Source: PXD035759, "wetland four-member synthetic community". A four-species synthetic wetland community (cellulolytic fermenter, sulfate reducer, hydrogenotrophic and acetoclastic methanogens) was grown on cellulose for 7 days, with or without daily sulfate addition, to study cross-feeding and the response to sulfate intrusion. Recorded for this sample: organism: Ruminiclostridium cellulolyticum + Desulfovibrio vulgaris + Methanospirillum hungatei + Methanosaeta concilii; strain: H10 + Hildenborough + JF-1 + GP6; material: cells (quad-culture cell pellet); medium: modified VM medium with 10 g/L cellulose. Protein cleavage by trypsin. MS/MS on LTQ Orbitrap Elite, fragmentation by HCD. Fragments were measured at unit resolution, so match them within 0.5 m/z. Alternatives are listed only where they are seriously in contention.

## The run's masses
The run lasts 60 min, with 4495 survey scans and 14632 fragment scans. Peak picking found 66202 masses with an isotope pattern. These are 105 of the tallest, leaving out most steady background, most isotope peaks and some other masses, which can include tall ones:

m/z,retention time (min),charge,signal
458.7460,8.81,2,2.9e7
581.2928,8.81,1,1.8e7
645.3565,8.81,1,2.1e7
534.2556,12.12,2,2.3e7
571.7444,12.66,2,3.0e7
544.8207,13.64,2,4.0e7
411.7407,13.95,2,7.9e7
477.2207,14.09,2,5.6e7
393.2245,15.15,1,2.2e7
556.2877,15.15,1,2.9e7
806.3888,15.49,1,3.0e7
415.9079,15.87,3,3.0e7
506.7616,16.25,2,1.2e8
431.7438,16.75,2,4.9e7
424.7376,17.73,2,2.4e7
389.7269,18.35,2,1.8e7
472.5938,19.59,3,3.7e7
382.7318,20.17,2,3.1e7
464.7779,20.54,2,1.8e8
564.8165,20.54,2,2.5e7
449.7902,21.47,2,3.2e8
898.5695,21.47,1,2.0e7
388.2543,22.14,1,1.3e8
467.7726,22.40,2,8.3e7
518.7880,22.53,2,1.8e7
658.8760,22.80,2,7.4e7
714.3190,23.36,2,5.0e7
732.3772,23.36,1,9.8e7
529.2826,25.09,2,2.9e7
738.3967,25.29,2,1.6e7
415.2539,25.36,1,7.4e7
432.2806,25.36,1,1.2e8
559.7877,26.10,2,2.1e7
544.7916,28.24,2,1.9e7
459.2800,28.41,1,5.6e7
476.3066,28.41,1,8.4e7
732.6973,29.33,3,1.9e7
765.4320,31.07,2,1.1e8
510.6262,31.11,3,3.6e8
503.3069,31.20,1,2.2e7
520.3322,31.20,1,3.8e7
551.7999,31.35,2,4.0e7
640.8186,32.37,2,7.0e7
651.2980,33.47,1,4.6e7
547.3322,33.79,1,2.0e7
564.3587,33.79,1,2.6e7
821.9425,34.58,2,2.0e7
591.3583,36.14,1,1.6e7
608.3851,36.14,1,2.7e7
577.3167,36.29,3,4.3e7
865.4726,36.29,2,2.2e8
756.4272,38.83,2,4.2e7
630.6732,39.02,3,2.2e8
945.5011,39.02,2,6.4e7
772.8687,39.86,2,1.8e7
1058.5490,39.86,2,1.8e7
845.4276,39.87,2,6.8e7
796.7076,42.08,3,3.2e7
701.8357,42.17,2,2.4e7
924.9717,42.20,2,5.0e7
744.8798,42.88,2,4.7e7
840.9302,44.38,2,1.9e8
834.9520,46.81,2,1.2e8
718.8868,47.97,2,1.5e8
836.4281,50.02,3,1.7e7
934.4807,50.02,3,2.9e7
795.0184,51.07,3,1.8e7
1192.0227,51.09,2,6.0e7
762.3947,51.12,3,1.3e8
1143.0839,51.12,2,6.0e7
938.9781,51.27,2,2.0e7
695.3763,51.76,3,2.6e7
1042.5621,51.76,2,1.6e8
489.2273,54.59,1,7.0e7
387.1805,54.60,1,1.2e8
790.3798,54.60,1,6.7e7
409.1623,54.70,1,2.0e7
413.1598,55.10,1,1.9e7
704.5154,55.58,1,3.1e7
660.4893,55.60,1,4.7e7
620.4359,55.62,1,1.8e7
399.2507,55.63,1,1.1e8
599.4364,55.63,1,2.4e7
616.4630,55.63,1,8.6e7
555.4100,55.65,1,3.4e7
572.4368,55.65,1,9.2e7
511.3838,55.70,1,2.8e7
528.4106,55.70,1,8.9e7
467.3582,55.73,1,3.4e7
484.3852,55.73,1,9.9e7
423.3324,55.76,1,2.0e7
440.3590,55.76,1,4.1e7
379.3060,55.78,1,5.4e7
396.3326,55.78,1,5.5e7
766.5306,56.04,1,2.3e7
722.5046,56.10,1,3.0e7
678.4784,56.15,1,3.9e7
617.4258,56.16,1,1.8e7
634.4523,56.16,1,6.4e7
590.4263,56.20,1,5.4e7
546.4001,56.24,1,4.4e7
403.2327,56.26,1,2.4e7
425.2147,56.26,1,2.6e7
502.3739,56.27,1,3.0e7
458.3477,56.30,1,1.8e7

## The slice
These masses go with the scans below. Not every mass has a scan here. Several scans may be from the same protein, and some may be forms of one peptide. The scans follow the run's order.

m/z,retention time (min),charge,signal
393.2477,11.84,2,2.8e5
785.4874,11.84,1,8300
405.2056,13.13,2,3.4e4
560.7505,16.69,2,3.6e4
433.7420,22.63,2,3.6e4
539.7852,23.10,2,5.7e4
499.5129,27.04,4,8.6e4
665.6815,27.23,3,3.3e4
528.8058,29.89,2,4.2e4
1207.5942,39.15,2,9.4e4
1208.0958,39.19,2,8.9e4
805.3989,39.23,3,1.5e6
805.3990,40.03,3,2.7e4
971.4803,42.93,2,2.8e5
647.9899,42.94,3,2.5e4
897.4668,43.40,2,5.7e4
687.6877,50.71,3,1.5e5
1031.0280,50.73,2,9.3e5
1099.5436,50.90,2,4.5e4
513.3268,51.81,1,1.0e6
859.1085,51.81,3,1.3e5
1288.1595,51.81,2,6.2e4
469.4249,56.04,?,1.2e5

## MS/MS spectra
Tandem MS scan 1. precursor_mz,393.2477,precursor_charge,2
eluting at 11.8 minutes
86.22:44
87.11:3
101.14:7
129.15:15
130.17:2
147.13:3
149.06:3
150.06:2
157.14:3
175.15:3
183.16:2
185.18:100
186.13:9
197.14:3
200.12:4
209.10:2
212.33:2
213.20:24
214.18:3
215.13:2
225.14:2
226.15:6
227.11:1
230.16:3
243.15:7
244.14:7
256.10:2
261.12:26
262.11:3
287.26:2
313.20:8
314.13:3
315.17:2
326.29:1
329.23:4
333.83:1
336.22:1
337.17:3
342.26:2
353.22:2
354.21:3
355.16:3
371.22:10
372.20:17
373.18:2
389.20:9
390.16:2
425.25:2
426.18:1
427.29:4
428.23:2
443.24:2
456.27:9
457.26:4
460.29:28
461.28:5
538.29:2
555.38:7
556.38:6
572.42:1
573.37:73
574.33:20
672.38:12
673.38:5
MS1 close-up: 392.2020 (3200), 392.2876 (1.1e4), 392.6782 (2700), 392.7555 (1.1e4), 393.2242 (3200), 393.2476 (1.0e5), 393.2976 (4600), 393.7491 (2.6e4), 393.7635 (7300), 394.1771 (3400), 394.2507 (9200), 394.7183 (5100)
Proposed peptide: LVLAQNK
How sure: secure, 99%
Runners-up: none close
Source protein: Peptidase M15B and M15C DD-carboxypeptidase VanY/endolysin (Ccel_1487, B8I214)
Peak identities: 147.13 is y1 +K; 261.12 is y2 +N; 389.20 is y3 +Q; 460.29 is y4 +A; 573.37 is y5 +L; 672.38 is y6 +V; 213.20 is b2 +LV; 129.15 is y1-H2O; 243.15 is y2-H2O; 371.22 is y3-H2O; 372.20 is y3-NH3; 443.24 is y4-NH3; 555.38 is y5-H2O; 185.18 is a2; 373.18 is y3-NH3 13C; 390.16 is y3 13C; 461.28 is y4 13C; 574.33 is y5 13C; 673.38 is y6 13C

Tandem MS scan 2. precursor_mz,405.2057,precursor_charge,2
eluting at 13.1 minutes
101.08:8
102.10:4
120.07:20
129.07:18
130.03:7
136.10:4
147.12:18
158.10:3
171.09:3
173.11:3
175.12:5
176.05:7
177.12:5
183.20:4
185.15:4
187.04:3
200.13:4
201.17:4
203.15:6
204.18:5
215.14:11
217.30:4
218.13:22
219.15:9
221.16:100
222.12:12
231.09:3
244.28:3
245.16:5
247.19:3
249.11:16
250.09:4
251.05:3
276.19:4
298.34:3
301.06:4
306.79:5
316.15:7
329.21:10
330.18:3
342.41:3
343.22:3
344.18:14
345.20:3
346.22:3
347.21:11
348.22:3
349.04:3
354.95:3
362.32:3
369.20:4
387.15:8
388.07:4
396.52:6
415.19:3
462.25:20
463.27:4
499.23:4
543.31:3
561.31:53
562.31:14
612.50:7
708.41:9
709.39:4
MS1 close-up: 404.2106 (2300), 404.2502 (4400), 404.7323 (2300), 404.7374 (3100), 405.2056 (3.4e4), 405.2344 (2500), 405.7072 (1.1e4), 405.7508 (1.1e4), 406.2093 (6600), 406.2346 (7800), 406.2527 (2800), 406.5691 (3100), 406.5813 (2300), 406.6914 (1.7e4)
Proposed peptide: TFVDEAK
How sure: secure, 99%
Runners-up: none close
Source protein: Copper amine oxidase domain protein (Ccel_1942, B8I3E7)
Peak identities: 147.12 is y1 +K; 218.13 is y2 +A; 347.21 is y3 +E; 462.25 is y4 +D; 561.31 is y5 +V; 708.41 is y6 +F; 249.11 is b2 +TF; 348.22 is b3 +V; 463.27 is b4 +D; 129.07 is y1-H2O; 200.13 is y2-H2O; 201.17 is y2-NH3; 329.21 is y3-H2O; 543.31 is y5-H2O; 231.09 is b2-H2O; 221.16 is a2; 120.07 is F immonium; 562.31 is y5 13C; 709.39 is y6 13C

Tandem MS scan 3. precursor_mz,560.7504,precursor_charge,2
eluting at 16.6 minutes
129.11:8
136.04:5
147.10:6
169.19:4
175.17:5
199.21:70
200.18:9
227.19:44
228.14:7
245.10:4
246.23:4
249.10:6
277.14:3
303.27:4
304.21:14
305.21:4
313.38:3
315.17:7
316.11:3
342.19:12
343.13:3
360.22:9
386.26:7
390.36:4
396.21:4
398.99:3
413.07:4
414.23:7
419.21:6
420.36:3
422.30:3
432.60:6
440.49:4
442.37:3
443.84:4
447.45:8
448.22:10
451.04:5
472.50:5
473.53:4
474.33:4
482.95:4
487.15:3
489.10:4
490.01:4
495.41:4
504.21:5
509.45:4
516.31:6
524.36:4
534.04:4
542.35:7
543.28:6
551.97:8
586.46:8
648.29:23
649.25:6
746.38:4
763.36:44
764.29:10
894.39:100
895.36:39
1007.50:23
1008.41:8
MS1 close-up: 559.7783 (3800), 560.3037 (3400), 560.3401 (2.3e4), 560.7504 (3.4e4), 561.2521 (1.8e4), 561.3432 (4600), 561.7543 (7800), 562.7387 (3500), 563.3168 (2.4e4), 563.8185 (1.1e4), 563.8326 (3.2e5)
Proposed peptide: ILMDNDDER
How sure: secure, 99%
Runners-up: none close
Source protein: S-layer-related duplication domain protein (MCON_1153, F4BZQ7, Methanothrix soehngenii)
Peak identities: 175.17 is y1 +R; 304.21 is y2 +E; 419.21 is y3 +D; 648.29 is y5 +ND; 763.36 is y6 +D; 894.39 is y7 +M; 1007.50 is y8 +L; 504.21 is y8++; 227.19 is b2 +IL; 516.31 is y4-H2O; 746.38 is y6-NH3; 199.21 is a2; 649.25 is y5 13C; 764.29 is y6 13C; 895.36 is y7 13C; 1008.41 is y8 13C

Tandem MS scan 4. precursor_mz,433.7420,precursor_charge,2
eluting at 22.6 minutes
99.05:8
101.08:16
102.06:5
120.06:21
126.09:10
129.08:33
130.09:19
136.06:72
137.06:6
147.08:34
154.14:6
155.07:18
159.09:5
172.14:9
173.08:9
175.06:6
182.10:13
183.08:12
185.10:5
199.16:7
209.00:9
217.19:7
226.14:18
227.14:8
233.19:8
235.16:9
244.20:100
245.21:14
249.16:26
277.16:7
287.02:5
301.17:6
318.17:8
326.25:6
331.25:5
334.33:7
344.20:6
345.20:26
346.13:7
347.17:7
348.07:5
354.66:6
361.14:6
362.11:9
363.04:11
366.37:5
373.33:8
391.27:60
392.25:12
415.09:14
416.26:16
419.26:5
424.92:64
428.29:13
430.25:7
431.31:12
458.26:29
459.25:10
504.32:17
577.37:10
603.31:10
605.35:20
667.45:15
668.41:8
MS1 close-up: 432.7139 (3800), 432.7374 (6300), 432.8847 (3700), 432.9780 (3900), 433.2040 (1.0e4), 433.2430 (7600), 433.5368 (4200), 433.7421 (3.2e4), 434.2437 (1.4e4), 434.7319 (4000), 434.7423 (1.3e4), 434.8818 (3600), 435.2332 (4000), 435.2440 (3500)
Proposed peptide: QAYIFPK
How sure: secure, 99%
Runners-up: none close
Source protein: Peptidase M15B and M15C DD-carboxypeptidase VanY/endolysin (Ccel_1487, B8I214)
Peak identities: 147.08 is y1 +K; 244.20 is y2 +P; 391.27 is y3 +F; 504.32 is y4 +I; 667.45 is y5 +Y; 334.33 is y5++; 129.08 is y1-H2O; 226.14 is y2-H2O; 373.33 is y3-H2O; 182.10 is b2-H2O; 345.20 is b3-H2O; 458.26 is b4-H2O; 605.35 is b5-H2O; 101.08 is a1; 172.14 is a2; 424.92 is precursor-H2O++; 120.06 is F immonium; 136.06 is Y immonium; 392.25 is y3 13C; 668.41 is y5 13C

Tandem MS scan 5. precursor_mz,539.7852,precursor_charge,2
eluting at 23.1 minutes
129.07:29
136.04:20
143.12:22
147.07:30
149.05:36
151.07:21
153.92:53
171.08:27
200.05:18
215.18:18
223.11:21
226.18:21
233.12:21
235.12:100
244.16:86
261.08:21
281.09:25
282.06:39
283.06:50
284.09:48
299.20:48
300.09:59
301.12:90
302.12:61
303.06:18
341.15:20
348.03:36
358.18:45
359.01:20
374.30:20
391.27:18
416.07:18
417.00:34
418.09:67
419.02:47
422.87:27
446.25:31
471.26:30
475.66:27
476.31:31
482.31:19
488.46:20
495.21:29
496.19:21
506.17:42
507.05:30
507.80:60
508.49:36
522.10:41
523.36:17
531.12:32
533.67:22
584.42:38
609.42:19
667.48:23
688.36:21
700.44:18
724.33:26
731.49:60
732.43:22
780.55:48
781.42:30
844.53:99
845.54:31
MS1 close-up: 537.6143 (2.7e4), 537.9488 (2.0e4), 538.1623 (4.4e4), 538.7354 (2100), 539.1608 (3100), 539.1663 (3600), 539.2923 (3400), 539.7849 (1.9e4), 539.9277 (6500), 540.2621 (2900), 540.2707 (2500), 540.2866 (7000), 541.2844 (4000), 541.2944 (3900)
Proposed peptide: SM[Oxidation]IM[Oxidation]ILNPK
How sure: secure, 99%
Runners-up: none close
Source protein: Translation initiation factor IF-3 (infC, B8I0U0)
Peak identities: 147.07 is y1 +K; 244.16 is y2 +P; 358.18 is y3 +N; 471.26 is y4 +L; 584.42 is y5 +I; 731.49 is y6 +M[Oxidation]; 844.53 is y7 +I; 422.87 is y7++; 235.12 is b2 +SM[Oxidation]; 495.21 is b4 +IM[Oxidation]; 129.07 is y1-H2O; 226.18 is y2-H2O; 531.12 is precursor-H2O++; 732.43 is y6 13C; 845.54 is y7 13C

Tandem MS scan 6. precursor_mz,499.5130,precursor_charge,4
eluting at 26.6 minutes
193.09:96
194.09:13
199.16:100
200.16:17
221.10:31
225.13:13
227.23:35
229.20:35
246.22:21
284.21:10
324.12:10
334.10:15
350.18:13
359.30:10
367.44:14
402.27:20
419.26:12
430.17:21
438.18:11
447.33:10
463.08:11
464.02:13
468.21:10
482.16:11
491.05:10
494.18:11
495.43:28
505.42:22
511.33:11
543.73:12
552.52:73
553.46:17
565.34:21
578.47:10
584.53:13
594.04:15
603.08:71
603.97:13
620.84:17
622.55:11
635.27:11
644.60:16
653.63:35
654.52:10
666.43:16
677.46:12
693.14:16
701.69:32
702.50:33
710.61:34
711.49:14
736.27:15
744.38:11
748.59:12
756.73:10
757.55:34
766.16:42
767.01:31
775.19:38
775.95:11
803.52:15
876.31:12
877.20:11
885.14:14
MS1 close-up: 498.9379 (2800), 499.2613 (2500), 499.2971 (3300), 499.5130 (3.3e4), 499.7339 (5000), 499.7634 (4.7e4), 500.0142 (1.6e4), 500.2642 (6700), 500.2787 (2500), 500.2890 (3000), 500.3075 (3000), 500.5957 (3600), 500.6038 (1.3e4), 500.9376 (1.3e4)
Proposed peptide: IIGYENTTNGEHHVALVK
How sure: secure, 99%
Runners-up: none close
Source protein: Riboflavin biosynthesis protein RibBA (ribBA, B8I3K8)
Peak identities: 246.22 is y2 +VK; 359.30 is y3 +L; 430.17 is y4 +A; 666.43 is y6 +HV; 803.52 is y7 +H; 552.52 is y10++ +NGE; 603.08 is y11++ +T; 653.63 is y12++ +T; 710.61 is y13++ +N; 775.19 is y14++ +E; 885.14 is y16++ +GY; 227.23 is b2 +II; 284.21 is b3 +G; 447.33 is b4 +Y; 199.16 is a2

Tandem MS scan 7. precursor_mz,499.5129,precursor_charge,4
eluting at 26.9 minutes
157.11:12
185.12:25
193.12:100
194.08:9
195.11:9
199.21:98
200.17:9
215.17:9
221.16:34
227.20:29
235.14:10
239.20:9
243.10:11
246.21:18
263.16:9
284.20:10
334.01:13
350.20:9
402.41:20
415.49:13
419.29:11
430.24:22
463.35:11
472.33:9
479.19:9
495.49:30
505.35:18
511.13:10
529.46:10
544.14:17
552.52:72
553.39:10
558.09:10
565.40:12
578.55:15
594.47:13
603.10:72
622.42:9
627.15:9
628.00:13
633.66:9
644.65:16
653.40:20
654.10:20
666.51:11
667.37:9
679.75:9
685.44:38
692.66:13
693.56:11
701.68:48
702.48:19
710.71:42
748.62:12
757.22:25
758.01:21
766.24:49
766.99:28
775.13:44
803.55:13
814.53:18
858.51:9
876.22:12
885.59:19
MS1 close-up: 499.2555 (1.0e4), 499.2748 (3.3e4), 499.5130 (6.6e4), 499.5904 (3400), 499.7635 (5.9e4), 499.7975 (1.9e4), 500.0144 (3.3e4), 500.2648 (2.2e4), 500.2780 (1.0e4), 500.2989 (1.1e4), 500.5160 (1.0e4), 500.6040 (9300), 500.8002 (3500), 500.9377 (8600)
Same precursor as scan 6 and at about the same time. Shared peaks include that scan's y4, y6, y7, y10++, y11++, y12++, y13++ and y14++.
Proposed peptide: IIGYENTTNGEHHVALVK
How sure: secure, 99%
Runners-up: none close
Source protein: Riboflavin biosynthesis protein RibBA (ribBA, B8I3K8)
Peak identities: 246.21 is y2 +VK; 430.24 is y4 +AL; 529.46 is y5 +V; 666.51 is y6 +H; 803.55 is y7 +H; 552.52 is y10++ +NGE; 603.10 is y11++ +T; 653.40 is y12++ +T; 710.71 is y13++ +N; 775.13 is y14++ +E; 227.20 is b2 +II; 284.20 is b3 +G; 199.21 is a2; 402.41 is y7++ or y11+++

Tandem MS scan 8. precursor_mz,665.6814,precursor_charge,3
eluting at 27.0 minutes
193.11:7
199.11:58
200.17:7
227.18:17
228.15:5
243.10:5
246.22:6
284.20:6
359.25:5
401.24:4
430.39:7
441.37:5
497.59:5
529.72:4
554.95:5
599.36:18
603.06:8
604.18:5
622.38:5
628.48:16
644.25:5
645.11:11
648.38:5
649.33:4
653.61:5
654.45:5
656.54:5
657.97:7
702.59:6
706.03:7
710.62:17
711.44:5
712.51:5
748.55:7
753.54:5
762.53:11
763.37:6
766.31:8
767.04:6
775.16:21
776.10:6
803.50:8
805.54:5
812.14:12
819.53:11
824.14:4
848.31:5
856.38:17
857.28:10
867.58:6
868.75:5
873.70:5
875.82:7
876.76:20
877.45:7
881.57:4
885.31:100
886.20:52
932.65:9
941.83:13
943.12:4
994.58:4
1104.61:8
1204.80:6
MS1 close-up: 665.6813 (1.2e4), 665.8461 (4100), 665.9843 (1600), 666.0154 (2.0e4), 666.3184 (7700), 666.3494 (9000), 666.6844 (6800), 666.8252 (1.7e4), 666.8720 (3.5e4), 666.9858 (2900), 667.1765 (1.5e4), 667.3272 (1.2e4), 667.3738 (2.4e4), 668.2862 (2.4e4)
The same neutral mass as scan 7, in a different charge state and at about the same time. Shared peaks include scan 7's b3, y2, y4, y7, y11++, y12++, y13++ and y14++.
Proposed peptide: IIGYENTTNGEHHVALVK
How sure: secure, 99%
Runners-up: none close
Source protein: Riboflavin biosynthesis protein RibBA (ribBA, B8I3K8)
Peak identities: 246.22 is y2 +VK; 359.25 is y3 +L; 430.39 is y4 +A; 803.50 is y7 +HHV; 932.65 is y8 +E; 1204.80 is y11 +TNG; 603.06 is y11++; 653.61 is y12++ +T; 710.62 is y13++ +N; 775.16 is y14++ +E; 856.38 is y15++ +Y; 885.31 is y16++ +G; 941.83 is y17++ +I; 628.48 is y17+++; 227.18 is b2 +II; 284.20 is b3 +G; 199.11 is a2; 766.31 is y14-H2O++ or y14-NH3++

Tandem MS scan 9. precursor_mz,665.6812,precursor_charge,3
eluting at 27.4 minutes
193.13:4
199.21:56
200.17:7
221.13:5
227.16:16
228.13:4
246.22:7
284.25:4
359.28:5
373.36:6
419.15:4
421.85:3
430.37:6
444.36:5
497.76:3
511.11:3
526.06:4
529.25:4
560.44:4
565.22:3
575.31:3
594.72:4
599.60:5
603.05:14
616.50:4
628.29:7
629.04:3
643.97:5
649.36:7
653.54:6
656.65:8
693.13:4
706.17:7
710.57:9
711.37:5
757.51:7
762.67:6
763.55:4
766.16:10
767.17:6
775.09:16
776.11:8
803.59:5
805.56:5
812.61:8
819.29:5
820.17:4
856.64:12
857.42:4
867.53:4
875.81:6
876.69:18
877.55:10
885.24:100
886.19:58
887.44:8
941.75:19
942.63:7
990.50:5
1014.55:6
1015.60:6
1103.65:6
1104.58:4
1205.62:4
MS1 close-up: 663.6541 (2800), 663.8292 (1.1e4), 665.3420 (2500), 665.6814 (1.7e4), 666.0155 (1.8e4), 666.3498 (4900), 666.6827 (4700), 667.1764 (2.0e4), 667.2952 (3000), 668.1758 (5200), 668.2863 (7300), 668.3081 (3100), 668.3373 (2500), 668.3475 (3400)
The same precursor as scan 8 and at about the same time. The peaks in common include that scan's y7, y11++, y12++, y13++, y14++, y15++, y16++ and y17++.
Proposed peptide: IIGYENTTNGEHHVALVK
How sure: secure, 99%
Runners-up: none close
Source protein: Riboflavin biosynthesis protein RibBA (ribBA, B8I3K8)
Peak identities: 246.22 is y2 +VK; 359.28 is y3 +L; 430.37 is y4 +A; 803.59 is y7 +HHV; 1103.65 is y10 +NGE; 603.05 is y11++ +T; 653.54 is y12++ +T; 710.57 is y13++ +N; 775.09 is y14++ +E; 856.64 is y15++ +Y; 885.24 is y16++ +G; 941.75 is y17++ +I; 227.16 is b2 +II; 284.25 is b3 +G; 766.16 is y14-H2O++; 199.21 is a2; 1104.58 is y10 13C

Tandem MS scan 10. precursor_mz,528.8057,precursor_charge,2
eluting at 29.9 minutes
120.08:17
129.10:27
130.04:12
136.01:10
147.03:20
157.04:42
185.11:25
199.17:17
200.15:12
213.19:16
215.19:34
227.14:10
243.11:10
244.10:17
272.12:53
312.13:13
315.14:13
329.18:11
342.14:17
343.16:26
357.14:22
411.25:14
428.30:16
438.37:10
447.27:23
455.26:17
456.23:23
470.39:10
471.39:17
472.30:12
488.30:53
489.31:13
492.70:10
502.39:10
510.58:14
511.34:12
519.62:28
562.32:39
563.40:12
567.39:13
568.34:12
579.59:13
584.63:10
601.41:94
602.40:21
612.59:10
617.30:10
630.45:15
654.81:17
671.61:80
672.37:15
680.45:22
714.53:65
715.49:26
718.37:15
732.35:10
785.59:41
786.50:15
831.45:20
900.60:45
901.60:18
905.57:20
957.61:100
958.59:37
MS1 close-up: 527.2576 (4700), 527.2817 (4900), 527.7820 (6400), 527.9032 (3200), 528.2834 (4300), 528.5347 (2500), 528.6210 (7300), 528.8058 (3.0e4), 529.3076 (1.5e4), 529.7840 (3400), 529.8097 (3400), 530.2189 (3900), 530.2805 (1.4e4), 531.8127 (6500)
Proposed peptide: VGDALINNLK
How sure: secure, 99%
Runners-up: none close
Source protein: Stage II sporulation protein P (Ccel_1944, B8I3E9)
Peak identities: 147.03 is y1 +K; 488.30 is y4 +NNL; 601.41 is y5 +I; 714.53 is y6 +L; 785.59 is y7 +A; 900.60 is y8 +D; 957.61 is y9 +G; 157.04 is b2 +VG; 272.12 is b3 +D; 343.16 is b4 +A; 456.23 is b5 +L; 244.10 is a3; 315.14 is a4; 129.10 is a2 or y1-H2O; 489.31 is y4 13C; 602.40 is y5 13C; 715.49 is y6 13C; 786.50 is y7 13C; 901.60 is y8 13C; 958.59 is y9 13C

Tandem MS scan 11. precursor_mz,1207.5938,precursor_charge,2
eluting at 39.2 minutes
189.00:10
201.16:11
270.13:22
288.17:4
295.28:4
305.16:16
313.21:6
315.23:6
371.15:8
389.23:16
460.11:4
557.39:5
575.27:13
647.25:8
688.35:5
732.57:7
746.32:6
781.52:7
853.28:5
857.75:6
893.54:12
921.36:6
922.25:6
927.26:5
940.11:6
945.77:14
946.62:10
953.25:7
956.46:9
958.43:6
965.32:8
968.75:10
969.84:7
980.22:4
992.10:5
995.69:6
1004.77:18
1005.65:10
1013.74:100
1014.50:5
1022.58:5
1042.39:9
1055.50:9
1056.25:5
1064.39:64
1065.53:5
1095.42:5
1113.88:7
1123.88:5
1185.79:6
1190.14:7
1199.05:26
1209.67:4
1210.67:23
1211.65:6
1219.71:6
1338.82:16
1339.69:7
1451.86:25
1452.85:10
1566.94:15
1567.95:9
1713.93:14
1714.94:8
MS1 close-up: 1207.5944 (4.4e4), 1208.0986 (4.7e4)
Proposed peptide: STVTPSQFDLQSTEFVRADSAK
How sure: secure, 99%
Runners-up: none close
Source protein: Copper amine oxidase domain protein (Ccel_1942, B8I3E7)
Peak identities: 305.16 is y3 +SAK; 647.25 is y6 +RAD; 746.32 is y7 +V; 893.54 is y8 +F; 1022.58 is y9 +E; 1123.88 is y10 +T; 1210.67 is y11 +S; 1338.82 is y12 +Q; 1451.86 is y13 +L; 1566.94 is y14 +D; 1713.93 is y15 +F; 857.75 is y15++; 965.32 is y17++ +SQ; 1013.74 is y18++ +P; 1064.39 is y19++ +T; 1113.88 is y20++ +V; 189.00 is b2 +ST; 389.23 is b4 +VT; 201.16 is y2-NH3; 270.13 is b3-H2O; 371.15 is b4-H2O; 1004.77 is y18-H2O++ or y9-H2O; 1211.65 is y11 13C; 1339.69 is y12 13C; 1452.85 is y13 13C; 1567.95 is y14 13C; 1714.94 is y15 13C

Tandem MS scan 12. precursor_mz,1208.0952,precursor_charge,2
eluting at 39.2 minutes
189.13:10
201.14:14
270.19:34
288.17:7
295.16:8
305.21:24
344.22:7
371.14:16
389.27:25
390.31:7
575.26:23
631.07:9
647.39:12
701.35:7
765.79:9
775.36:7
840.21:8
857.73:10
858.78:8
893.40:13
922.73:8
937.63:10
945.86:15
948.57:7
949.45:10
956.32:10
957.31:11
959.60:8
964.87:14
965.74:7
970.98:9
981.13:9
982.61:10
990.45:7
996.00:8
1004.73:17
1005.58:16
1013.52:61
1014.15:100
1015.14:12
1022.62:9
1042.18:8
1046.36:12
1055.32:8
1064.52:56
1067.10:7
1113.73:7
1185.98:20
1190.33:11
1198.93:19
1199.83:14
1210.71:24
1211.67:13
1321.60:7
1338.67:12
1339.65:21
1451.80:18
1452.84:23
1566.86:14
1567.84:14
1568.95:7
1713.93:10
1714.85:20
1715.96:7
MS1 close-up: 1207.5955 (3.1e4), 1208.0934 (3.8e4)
Proposed peptide: STVTPSQFDLQSTEFVRADSAK as its M+1 isotope
How sure: secure, 99%
Runners-up: none close
Source protein: Copper amine oxidase domain protein (Ccel_1942, B8I3E7)
Peak identities: 305.21 is y3 +SAK; 647.39 is y6 +RAD; 893.40 is y8 +FV; 1022.62 is y9 +E; 1210.71 is y11 +ST; 1338.67 is y12 +Q; 1451.80 is y13 +L; 1566.86 is y14 +D; 1713.93 is y15 +F; 857.73 is y15++; 1013.52 is y18++ +PSQ; 1113.73 is y20++ +VT; 189.13 is b2 +ST; 389.27 is b4 +VT; 701.35 is b7 +PSQ; 201.14 is y2-NH3; 1321.60 is y12-NH3; 270.19 is b3-H2O; 371.14 is b4-H2O; 1198.93 is precursor-H2O++; 390.31 is b4 13C; 1211.67 is y11 13C; 1567.84 is y14 13C

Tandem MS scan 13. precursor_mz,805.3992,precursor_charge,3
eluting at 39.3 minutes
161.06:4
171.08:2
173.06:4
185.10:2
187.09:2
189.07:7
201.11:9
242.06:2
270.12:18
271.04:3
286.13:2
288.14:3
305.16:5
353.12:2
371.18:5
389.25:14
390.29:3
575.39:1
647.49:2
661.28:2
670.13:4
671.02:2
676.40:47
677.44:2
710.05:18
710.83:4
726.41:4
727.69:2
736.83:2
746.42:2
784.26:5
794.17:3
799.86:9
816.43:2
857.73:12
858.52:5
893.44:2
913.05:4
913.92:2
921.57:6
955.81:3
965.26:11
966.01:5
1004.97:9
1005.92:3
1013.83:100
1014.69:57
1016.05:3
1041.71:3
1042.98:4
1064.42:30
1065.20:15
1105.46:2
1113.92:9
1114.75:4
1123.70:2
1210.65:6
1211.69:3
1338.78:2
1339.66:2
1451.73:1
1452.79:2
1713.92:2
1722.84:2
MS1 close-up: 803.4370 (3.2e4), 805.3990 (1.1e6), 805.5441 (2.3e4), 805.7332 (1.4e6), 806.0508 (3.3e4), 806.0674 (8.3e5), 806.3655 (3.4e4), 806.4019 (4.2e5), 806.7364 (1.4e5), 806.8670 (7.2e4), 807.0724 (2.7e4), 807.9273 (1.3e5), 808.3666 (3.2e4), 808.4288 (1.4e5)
The same neutral mass as scan 11, in a different charge state and at about the same time. The peaks in common include scan 11's y12, y13, y15, y15++, y17++, y18++, y19++ and y20++.
Proposed peptide: STVTPSQFDLQSTEFVRADSAK
How sure: secure, 99%
Runners-up: none close
Source protein: Copper amine oxidase domain protein (Ccel_1942, B8I3E7)
Peak identities: 305.16 is y3 +SAK; 647.49 is y6 +RAD; 746.42 is y7 +V; 1210.65 is y11; 1338.78 is y12 +Q; 1451.73 is y13 +L; 726.41 is y13++; 784.26 is y14++ +D; 1713.92 is y15 +F; 857.73 is y15++; 921.57 is y16++ +Q; 965.26 is y17++ +S; 1013.83 is y18++ +P; 676.40 is y18+++; 1064.42 is y19++ +T; 710.05 is y19+++; 1113.92 is y20++ +V; 189.07 is b2 +ST; 389.25 is b4 +VT; 201.11 is y2-NH3; 270.12 is b3-H2O; 371.18 is b4-H2O; 161.06 is a2; 1004.97 is y18-NH3++ or y18-H2O++; 390.29 is b4 13C; 1211.69 is y11 13C; 1339.66 is y12 13C

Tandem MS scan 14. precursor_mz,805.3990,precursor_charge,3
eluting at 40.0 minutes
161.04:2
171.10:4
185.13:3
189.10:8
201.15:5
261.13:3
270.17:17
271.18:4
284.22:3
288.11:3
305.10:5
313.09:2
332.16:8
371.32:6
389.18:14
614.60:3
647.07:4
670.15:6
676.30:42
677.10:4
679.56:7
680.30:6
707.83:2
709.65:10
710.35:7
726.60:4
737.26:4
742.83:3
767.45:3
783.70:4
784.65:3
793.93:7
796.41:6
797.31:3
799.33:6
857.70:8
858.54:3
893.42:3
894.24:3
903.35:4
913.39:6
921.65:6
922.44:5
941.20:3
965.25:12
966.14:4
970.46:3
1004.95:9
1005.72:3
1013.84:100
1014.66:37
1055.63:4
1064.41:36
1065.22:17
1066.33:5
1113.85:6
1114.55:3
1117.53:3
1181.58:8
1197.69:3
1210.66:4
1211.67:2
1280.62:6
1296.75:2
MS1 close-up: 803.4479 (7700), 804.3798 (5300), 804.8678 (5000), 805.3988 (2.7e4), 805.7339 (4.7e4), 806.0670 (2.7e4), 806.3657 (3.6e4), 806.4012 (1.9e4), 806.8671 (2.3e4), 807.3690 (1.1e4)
Same precursor as scan 13. Recurring here: that scan's y15++, y16++, y17++, y18++, y18+++, y19++, y19+++ and y20++.
Proposed peptide: STVTPSQFDLQSTEFVRADSAK
How sure: secure, 99%
Runners-up: none close
Source protein: Copper amine oxidase domain protein (Ccel_1942, B8I3E7)
Peak identities: 305.10 is y3 +SAK; 893.42 is y8; 1210.66 is y11 +STE; 726.60 is y13++ +LQ; 857.70 is y15++ +FD; 921.65 is y16++ +Q; 965.25 is y17++ +S; 1013.84 is y18++ +P; 676.30 is y18+++; 1064.41 is y19++ +T; 709.65 is y19+++; 1113.85 is y20++ +V; 189.10 is b2 +ST; 389.18 is b4 +VT; 201.15 is y2-NH3; 171.10 is b2-H2O; 270.17 is b3-H2O; 161.04 is a2; 1004.95 is y18-NH3++ or y18-H2O++; 1211.67 is y11 13C

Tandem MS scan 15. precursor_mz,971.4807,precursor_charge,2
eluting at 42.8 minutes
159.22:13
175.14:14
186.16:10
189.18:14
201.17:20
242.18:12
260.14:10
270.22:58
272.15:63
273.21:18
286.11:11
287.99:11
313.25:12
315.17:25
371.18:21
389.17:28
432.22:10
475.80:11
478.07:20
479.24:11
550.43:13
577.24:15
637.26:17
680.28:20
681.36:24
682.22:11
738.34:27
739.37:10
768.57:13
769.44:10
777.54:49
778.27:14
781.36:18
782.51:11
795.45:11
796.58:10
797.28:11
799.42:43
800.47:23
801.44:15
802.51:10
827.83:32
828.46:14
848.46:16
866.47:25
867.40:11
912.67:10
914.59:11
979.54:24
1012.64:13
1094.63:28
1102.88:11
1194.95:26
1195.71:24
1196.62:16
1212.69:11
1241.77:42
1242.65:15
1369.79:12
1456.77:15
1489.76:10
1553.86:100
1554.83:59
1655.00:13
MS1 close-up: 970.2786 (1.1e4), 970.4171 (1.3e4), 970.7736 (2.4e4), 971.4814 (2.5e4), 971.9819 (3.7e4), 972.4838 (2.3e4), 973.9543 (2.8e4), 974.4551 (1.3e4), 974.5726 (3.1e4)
Compared with scan 11, the neutral mass is about 472.23 Da lighter. Recurring here: that scan's b2 and b4. Moved by the same mass: that scan's y6 to 175.14 (y1 here), y9 to 550.43 (y4 here), y11 to 738.34 (y6 here), y12 to 866.47 (y7 here), y13 to 979.54 (y8 here).
Proposed peptide: STVTPSQFDLQSTEFVR
How sure: secure, 99%
Runners-up: none close
Source protein: Copper amine oxidase domain protein (Ccel_1942, B8I3E7)
Peak identities: 175.14 is y1 +R; 550.43 is y4 +EFV; 738.34 is y6 +ST; 866.47 is y7 +Q; 979.54 is y8 +L; 1094.63 is y9 +D; 1241.77 is y10 +F; 1369.79 is y11 +Q; 1456.77 is y12 +S; 1553.86 is y13 +P; 777.54 is y13++; 1655.00 is y14 +T; 827.83 is y14++; 189.18 is b2 +ST; 287.99 is b3 +V; 389.17 is b4 +T; 848.46 is b8; 270.22 is b3-H2O; 371.18 is b4-H2O; 260.14 is a3; 739.37 is y6 13C; 867.40 is y7 13C; 1242.65 is y10 13C; 1554.83 is y13 13C

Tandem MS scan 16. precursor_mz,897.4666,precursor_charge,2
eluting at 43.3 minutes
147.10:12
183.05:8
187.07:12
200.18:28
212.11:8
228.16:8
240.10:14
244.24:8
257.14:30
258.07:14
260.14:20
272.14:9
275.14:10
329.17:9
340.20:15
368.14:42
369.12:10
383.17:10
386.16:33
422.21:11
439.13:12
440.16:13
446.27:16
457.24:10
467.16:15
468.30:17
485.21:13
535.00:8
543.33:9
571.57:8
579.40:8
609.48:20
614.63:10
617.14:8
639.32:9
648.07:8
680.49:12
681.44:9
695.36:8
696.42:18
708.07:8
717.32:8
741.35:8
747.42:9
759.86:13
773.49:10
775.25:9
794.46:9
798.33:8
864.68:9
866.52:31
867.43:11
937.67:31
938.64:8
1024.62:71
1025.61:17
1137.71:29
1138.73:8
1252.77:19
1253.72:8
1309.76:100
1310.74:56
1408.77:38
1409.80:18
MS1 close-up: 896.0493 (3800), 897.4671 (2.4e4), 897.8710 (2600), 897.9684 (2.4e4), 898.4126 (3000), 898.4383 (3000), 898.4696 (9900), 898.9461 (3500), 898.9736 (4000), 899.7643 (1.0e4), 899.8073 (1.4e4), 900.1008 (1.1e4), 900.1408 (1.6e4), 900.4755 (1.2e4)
Proposed peptide: EGAQVGDISAGLSYSVIK
How sure: secure, 99%
Runners-up: none close
Source protein: CoA-substrate-specific enzyme activase (Ccel_1945, B8I3F0)
Peak identities: 147.10 is y1 +K; 260.14 is y2 +I; 446.27 is y4 +SV; 609.48 is y5 +Y; 696.42 is y6 +S; 866.52 is y8 +GL; 937.67 is y9 +A; 1024.62 is y10 +S; 1137.71 is y11 +I; 1252.77 is y12 +D; 1309.76 is y13 +G; 1408.77 is y14 +V; 187.07 is b2 +EG; 386.16 is b4 +AQ; 485.21 is b5 +V; 240.10 is b3-H2O; 368.14 is b4-H2O; 467.16 is b5-H2O; 468.30 is b5-NH3; 639.32 is b7-H2O; 457.24 is a5; 867.43 is y8 13C; 938.64 is y9 13C; 1025.61 is y10 13C; 1138.73 is y11 13C; 1253.72 is y12 13C; 1310.74 is y13 13C; 1409.80 is y14 13C

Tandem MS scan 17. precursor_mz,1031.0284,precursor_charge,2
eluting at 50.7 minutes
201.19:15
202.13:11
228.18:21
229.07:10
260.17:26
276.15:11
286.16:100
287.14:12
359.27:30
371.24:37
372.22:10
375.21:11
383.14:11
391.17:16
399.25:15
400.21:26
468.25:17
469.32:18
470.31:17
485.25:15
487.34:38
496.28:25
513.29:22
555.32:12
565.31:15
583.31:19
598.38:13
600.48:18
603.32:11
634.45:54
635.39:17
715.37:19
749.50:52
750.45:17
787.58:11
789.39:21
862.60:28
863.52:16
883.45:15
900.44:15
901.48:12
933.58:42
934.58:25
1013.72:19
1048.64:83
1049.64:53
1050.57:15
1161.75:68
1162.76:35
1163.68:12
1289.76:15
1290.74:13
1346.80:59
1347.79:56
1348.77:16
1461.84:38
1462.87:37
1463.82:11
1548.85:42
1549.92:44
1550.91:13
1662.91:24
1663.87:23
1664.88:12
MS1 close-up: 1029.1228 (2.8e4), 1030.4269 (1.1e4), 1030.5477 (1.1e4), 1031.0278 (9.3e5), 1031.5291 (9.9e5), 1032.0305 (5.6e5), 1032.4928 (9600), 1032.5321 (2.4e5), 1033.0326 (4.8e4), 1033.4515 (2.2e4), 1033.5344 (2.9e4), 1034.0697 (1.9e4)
Proposed peptide: IGDLNSDGQIDALDFQVLK
How sure: secure, 99%
Runners-up: none close
Source protein: Beta-xylanase (Ccel_1230, B8I0L1)
Peak identities: 260.17 is y2 +LK; 359.27 is y3 +V; 487.34 is y4 +Q; 634.45 is y5 +F; 749.50 is y6 +D; 862.60 is y7 +L; 933.58 is y8 +A; 1048.64 is y9 +D; 1161.75 is y10 +I; 1289.76 is y11 +Q; 1346.80 is y12 +G; 1461.84 is y13 +D; 1548.85 is y14 +S; 1662.91 is y15 +N; 286.16 is b3 +IGD; 399.25 is b4 +L; 513.29 is b5 +N; 600.48 is b6 +S; 715.37 is b7 +D; 900.44 is b9 +GQ; 469.32 is y4-H2O; 496.28 is b5-NH3; 583.31 is b6-NH3; 883.45 is b9-NH3; 371.24 is a4; 485.25 is a5; 635.39 is y5 13C; 750.45 is y6 13C; 863.52 is y7 13C; 934.58 is y8 13C; 1049.64 is y9 13C; 1162.76 is y10 13C; 1290.74 is y11 13C; 1347.79 is y12 13C; 1462.87 is y13 13C; 1549.92 is y14 13C; 1663.87 is y15 13C

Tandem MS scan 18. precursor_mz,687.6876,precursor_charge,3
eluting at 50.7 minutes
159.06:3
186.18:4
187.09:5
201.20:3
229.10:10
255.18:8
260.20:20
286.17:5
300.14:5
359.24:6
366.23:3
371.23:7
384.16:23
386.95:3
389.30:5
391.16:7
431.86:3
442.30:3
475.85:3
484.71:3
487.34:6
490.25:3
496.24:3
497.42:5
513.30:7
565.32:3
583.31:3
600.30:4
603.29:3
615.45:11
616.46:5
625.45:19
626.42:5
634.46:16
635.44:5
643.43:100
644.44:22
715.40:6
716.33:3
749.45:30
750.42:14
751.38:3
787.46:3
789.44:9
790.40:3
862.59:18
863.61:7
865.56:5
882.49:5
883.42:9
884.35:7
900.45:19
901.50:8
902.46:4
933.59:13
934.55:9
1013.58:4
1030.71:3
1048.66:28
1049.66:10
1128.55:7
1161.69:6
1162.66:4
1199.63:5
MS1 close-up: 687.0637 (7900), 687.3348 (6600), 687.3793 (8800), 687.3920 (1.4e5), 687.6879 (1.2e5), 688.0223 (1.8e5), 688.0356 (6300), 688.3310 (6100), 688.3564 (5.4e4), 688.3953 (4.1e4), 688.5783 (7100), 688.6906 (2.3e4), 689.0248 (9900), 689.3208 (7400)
Same neutral mass as scan 17, in a different charge state and at about the same time. Shared peaks include scan 17's y3, y4, y5, y6, y7, y8, y9 and y10.
Proposed peptide: IGDLNSDGQIDALDFQVLK
How sure: secure, 99%
Runners-up: none close
Source protein: Beta-xylanase (Ccel_1230, B8I0L1)
Peak identities: 260.20 is y2 +LK; 359.24 is y3 +V; 487.34 is y4 +Q; 634.46 is y5 +F; 749.45 is y6 +D; 862.59 is y7 +L; 431.86 is y7++; 933.59 is y8 +A; 1048.66 is y9 +D; 1161.69 is y10 +I; 286.17 is b3 +IGD; 513.30 is b5 +LN; 600.30 is b6 +S; 715.40 is b7 +D; 900.45 is b9 +GQ; 1013.58 is b10 +I; 1128.55 is b11 +D; 1199.63 is b12 +A; 496.24 is b5-NH3; 583.31 is b6-NH3; 883.42 is b9-NH3; 371.23 is a4; 635.44 is y5 13C; 716.33 is b7 13C; 750.42 is y6 13C; 863.61 is y7 13C; 934.55 is y8 13C; 1049.66 is y9 13C; 1162.66 is y10 13C

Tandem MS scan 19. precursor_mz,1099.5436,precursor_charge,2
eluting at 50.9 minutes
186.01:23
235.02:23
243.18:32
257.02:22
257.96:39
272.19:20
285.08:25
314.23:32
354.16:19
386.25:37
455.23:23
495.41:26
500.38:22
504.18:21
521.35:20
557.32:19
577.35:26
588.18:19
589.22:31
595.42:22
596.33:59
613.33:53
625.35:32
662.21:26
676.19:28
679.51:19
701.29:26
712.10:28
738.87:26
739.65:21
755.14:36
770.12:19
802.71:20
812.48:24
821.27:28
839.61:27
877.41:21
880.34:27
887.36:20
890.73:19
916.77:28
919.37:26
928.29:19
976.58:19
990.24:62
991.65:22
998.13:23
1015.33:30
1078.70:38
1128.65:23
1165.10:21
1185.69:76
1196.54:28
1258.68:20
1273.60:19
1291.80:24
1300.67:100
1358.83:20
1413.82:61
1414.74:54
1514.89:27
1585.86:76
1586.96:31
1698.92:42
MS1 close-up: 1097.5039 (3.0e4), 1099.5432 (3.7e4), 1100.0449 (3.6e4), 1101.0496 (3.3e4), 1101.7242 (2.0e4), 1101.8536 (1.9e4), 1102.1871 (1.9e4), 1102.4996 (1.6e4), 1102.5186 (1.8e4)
Proposed peptide: GAEQNLATIDGLWQLSDNPR
How sure: secure, 99%
Runners-up: none close
Source protein: S-layer-related duplication domain protein (MCON_1153, F4BZQ7, Methanothrix soehngenii)
Peak identities: 272.19 is y2 +PR; 588.18 is y5 +SDN; 701.29 is y6 +L; 1128.65 is y9 +LWQ; 1185.69 is y10 +G; 1300.67 is y11 +D; 1413.82 is y12 +I; 1514.89 is y13 +T; 1585.86 is y14 +A; 1698.92 is y15 +L; 257.96 is b3 +GAE; 500.38 is b5 +QN; 613.33 is b6 +L; 812.48 is y7-NH3; 595.42 is b6-H2O; 596.33 is b6-NH3; 386.25 is y3 or b4; 1414.74 is y12 13C; 1586.96 is y14 13C

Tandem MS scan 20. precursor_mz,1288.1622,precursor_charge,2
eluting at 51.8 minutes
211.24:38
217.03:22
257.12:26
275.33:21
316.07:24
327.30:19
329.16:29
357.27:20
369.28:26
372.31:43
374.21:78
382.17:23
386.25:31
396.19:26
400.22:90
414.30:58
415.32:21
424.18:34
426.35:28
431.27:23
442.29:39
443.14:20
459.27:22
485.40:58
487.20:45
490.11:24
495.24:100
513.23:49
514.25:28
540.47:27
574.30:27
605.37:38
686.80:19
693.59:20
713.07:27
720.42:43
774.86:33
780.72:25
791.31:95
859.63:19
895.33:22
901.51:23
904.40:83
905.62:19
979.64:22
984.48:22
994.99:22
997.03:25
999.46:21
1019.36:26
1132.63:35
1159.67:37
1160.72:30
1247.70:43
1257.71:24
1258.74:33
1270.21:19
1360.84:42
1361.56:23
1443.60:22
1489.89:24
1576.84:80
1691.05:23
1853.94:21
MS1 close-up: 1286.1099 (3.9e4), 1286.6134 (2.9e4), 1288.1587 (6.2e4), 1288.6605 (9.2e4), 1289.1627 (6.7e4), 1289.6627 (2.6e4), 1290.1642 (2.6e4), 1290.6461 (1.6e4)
Proposed peptide: LAATGVPIYISELDLDIADDNTQK
How sure: secure, 99%
Runners-up: none close
Source protein: Beta-xylanase (Ccel_1230, B8I0L1)
Peak identities: 275.33 is y2 +QK; 605.37 is y5 +DNT; 720.42 is y6 +D; 791.31 is y7 +A; 904.40 is y8 +I; 1132.63 is y10 +LD; 1247.70 is y11 +D; 1360.84 is y12 +L; 1489.89 is y13 +E; 1576.84 is y14 +S; 357.27 is b4; 414.30 is b5 +G; 513.23 is b6 +V; 396.19 is b5-H2O; 485.40 is a6; 415.32 is b5 13C

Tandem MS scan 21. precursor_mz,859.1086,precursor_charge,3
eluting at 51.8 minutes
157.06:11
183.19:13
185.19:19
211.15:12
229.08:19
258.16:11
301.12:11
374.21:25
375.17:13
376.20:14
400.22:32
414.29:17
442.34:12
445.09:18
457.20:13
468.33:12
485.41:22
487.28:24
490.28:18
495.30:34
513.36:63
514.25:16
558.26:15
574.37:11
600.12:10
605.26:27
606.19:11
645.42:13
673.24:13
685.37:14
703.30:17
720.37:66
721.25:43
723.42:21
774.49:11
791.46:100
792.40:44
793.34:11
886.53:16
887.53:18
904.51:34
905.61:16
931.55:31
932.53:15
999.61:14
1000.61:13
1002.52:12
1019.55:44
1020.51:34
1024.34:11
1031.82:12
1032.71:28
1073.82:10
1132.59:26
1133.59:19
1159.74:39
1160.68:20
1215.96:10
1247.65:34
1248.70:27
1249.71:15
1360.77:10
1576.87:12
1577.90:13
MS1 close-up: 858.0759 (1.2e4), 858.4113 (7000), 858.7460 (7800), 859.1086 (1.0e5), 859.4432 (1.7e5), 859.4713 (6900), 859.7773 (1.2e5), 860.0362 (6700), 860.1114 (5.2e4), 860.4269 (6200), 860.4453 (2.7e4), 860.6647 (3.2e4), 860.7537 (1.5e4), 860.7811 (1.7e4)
The same neutral mass as scan 20, in a different charge state and at about the same time. Shared peaks include that scan's y5, y6, y7, y8, y10, y11, y12 and y14.
Proposed peptide: LAATGVPIYISELDLDIADDNTQK
How sure: secure, 99%
Runners-up: none close
Source protein: Beta-xylanase (Ccel_1230, B8I0L1)
Peak identities: 376.20 is y3 +TQK; 490.28 is y4 +N; 605.26 is y5 +D; 720.37 is y6 +D; 791.46 is y7 +A; 904.51 is y8 +I; 1019.55 is y9 +D; 1132.59 is y10 +L; 1247.65 is y11 +D; 1360.77 is y12 +L; 1576.87 is y14 +SE; 185.19 is b2 +LA; 414.29 is b5 +ATG; 513.36 is b6 +V; 723.42 is b8 +PI; 886.53 is b9 +Y; 999.61 is b10 +I; 258.16 is y2-NH3; 703.30 is y6-NH3; 887.53 is y8-NH3; 1002.52 is y9-NH3; 495.30 is b6-H2O; 485.41 is a6; 514.25 is b6 13C; 606.19 is y5 13C; 792.40 is y7 13C; 905.61 is y8 13C; 1020.51 is y9 13C; 1133.59 is y10 13C; 1248.70 is y11 13C; 1577.90 is y14 13C

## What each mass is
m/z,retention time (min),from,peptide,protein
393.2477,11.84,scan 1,LVLAQNK,Peptidase M15B and M15C DD-carboxypeptidase VanY/endolysin (B8I214)
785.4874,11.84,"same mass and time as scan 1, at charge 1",LVLAQNK,Peptidase M15B and M15C DD-carboxypeptidase VanY/endolysin (B8I214)
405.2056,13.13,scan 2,TFVDEAK,Copper amine oxidase domain protein (B8I3E7)
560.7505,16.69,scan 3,ILMDNDDER,S-layer-related duplication domain protein (F4BZQ7)
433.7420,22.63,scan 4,QAYIFPK,Peptidase M15B and M15C DD-carboxypeptidase VanY/endolysin (B8I214)
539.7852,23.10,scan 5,SM[Oxidation]IM[Oxidation]ILNPK,infC
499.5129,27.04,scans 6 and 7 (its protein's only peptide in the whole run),IIGYENTTNGEHHVALVK,ribBA (rests on one peptide)
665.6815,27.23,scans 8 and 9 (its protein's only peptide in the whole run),IIGYENTTNGEHHVALVK,ribBA (rests on one peptide)
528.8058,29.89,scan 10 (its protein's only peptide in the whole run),VGDALINNLK,Stage II sporulation protein P (B8I3E9) (rests on one peptide)
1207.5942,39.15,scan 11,STVTPSQFDLQSTEFVRADSAK,Copper amine oxidase domain protein (B8I3E7)
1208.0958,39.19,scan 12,STVTPSQFDLQSTEFVRADSAK as its M+1 isotope,Copper amine oxidase domain protein (B8I3E7)
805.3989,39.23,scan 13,STVTPSQFDLQSTEFVRADSAK,Copper amine oxidase domain protein (B8I3E7)
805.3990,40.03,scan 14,STVTPSQFDLQSTEFVRADSAK,Copper amine oxidase domain protein (B8I3E7)
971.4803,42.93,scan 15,STVTPSQFDLQSTEFVR,Copper amine oxidase domain protein (B8I3E7)
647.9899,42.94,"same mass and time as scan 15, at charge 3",STVTPSQFDLQSTEFVR,Copper amine oxidase domain protein (B8I3E7)
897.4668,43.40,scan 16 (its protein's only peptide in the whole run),EGAQVGDISAGLSYSVIK,CoA-substrate-specific enzyme activase (B8I3F0) (rests on one peptide)
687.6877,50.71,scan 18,IGDLNSDGQIDALDFQVLK,Beta-xylanase (B8I0L1)
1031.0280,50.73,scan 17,IGDLNSDGQIDALDFQVLK,Beta-xylanase (B8I0L1)
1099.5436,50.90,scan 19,GAEQNLATIDGLWQLSDNPR,S-layer-related duplication domain protein (F4BZQ7)
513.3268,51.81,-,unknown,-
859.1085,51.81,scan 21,LAATGVPIYISELDLDIADDNTQK,Beta-xylanase (B8I0L1)
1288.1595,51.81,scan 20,LAATGVPIYISELDLDIADDNTQK,Beta-xylanase (B8I0L1)
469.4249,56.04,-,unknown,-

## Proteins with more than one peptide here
- Scans 1 and 4: 2 peptides of Peptidase M15B and M15C DD-carboxypeptidase VanY/endolysin (Ccel_1487, B8I214). These scans cover residues 11-17 and 51-57 of its 235 residues.
- Scans 2, 11, 12, 13, 14 and 15: 3 peptides of Copper amine oxidase domain protein (Ccel_1942, B8I3E7). These scans cover residues 190-196 and 360-381 of its 480 residues.
- Scans 3 and 19: 2 peptides of S-layer-related duplication domain protein (MCON_1153, F4BZQ7, Methanothrix soehngenii). These scans cover residues 140-148 and 231-250 of its 698 residues.
- Scans 17, 18, 20 and 21: 2 peptides of Beta-xylanase (Ccel_1230, B8I0L1). These scans cover residues 251-274 and 477-495 of its 541 residues.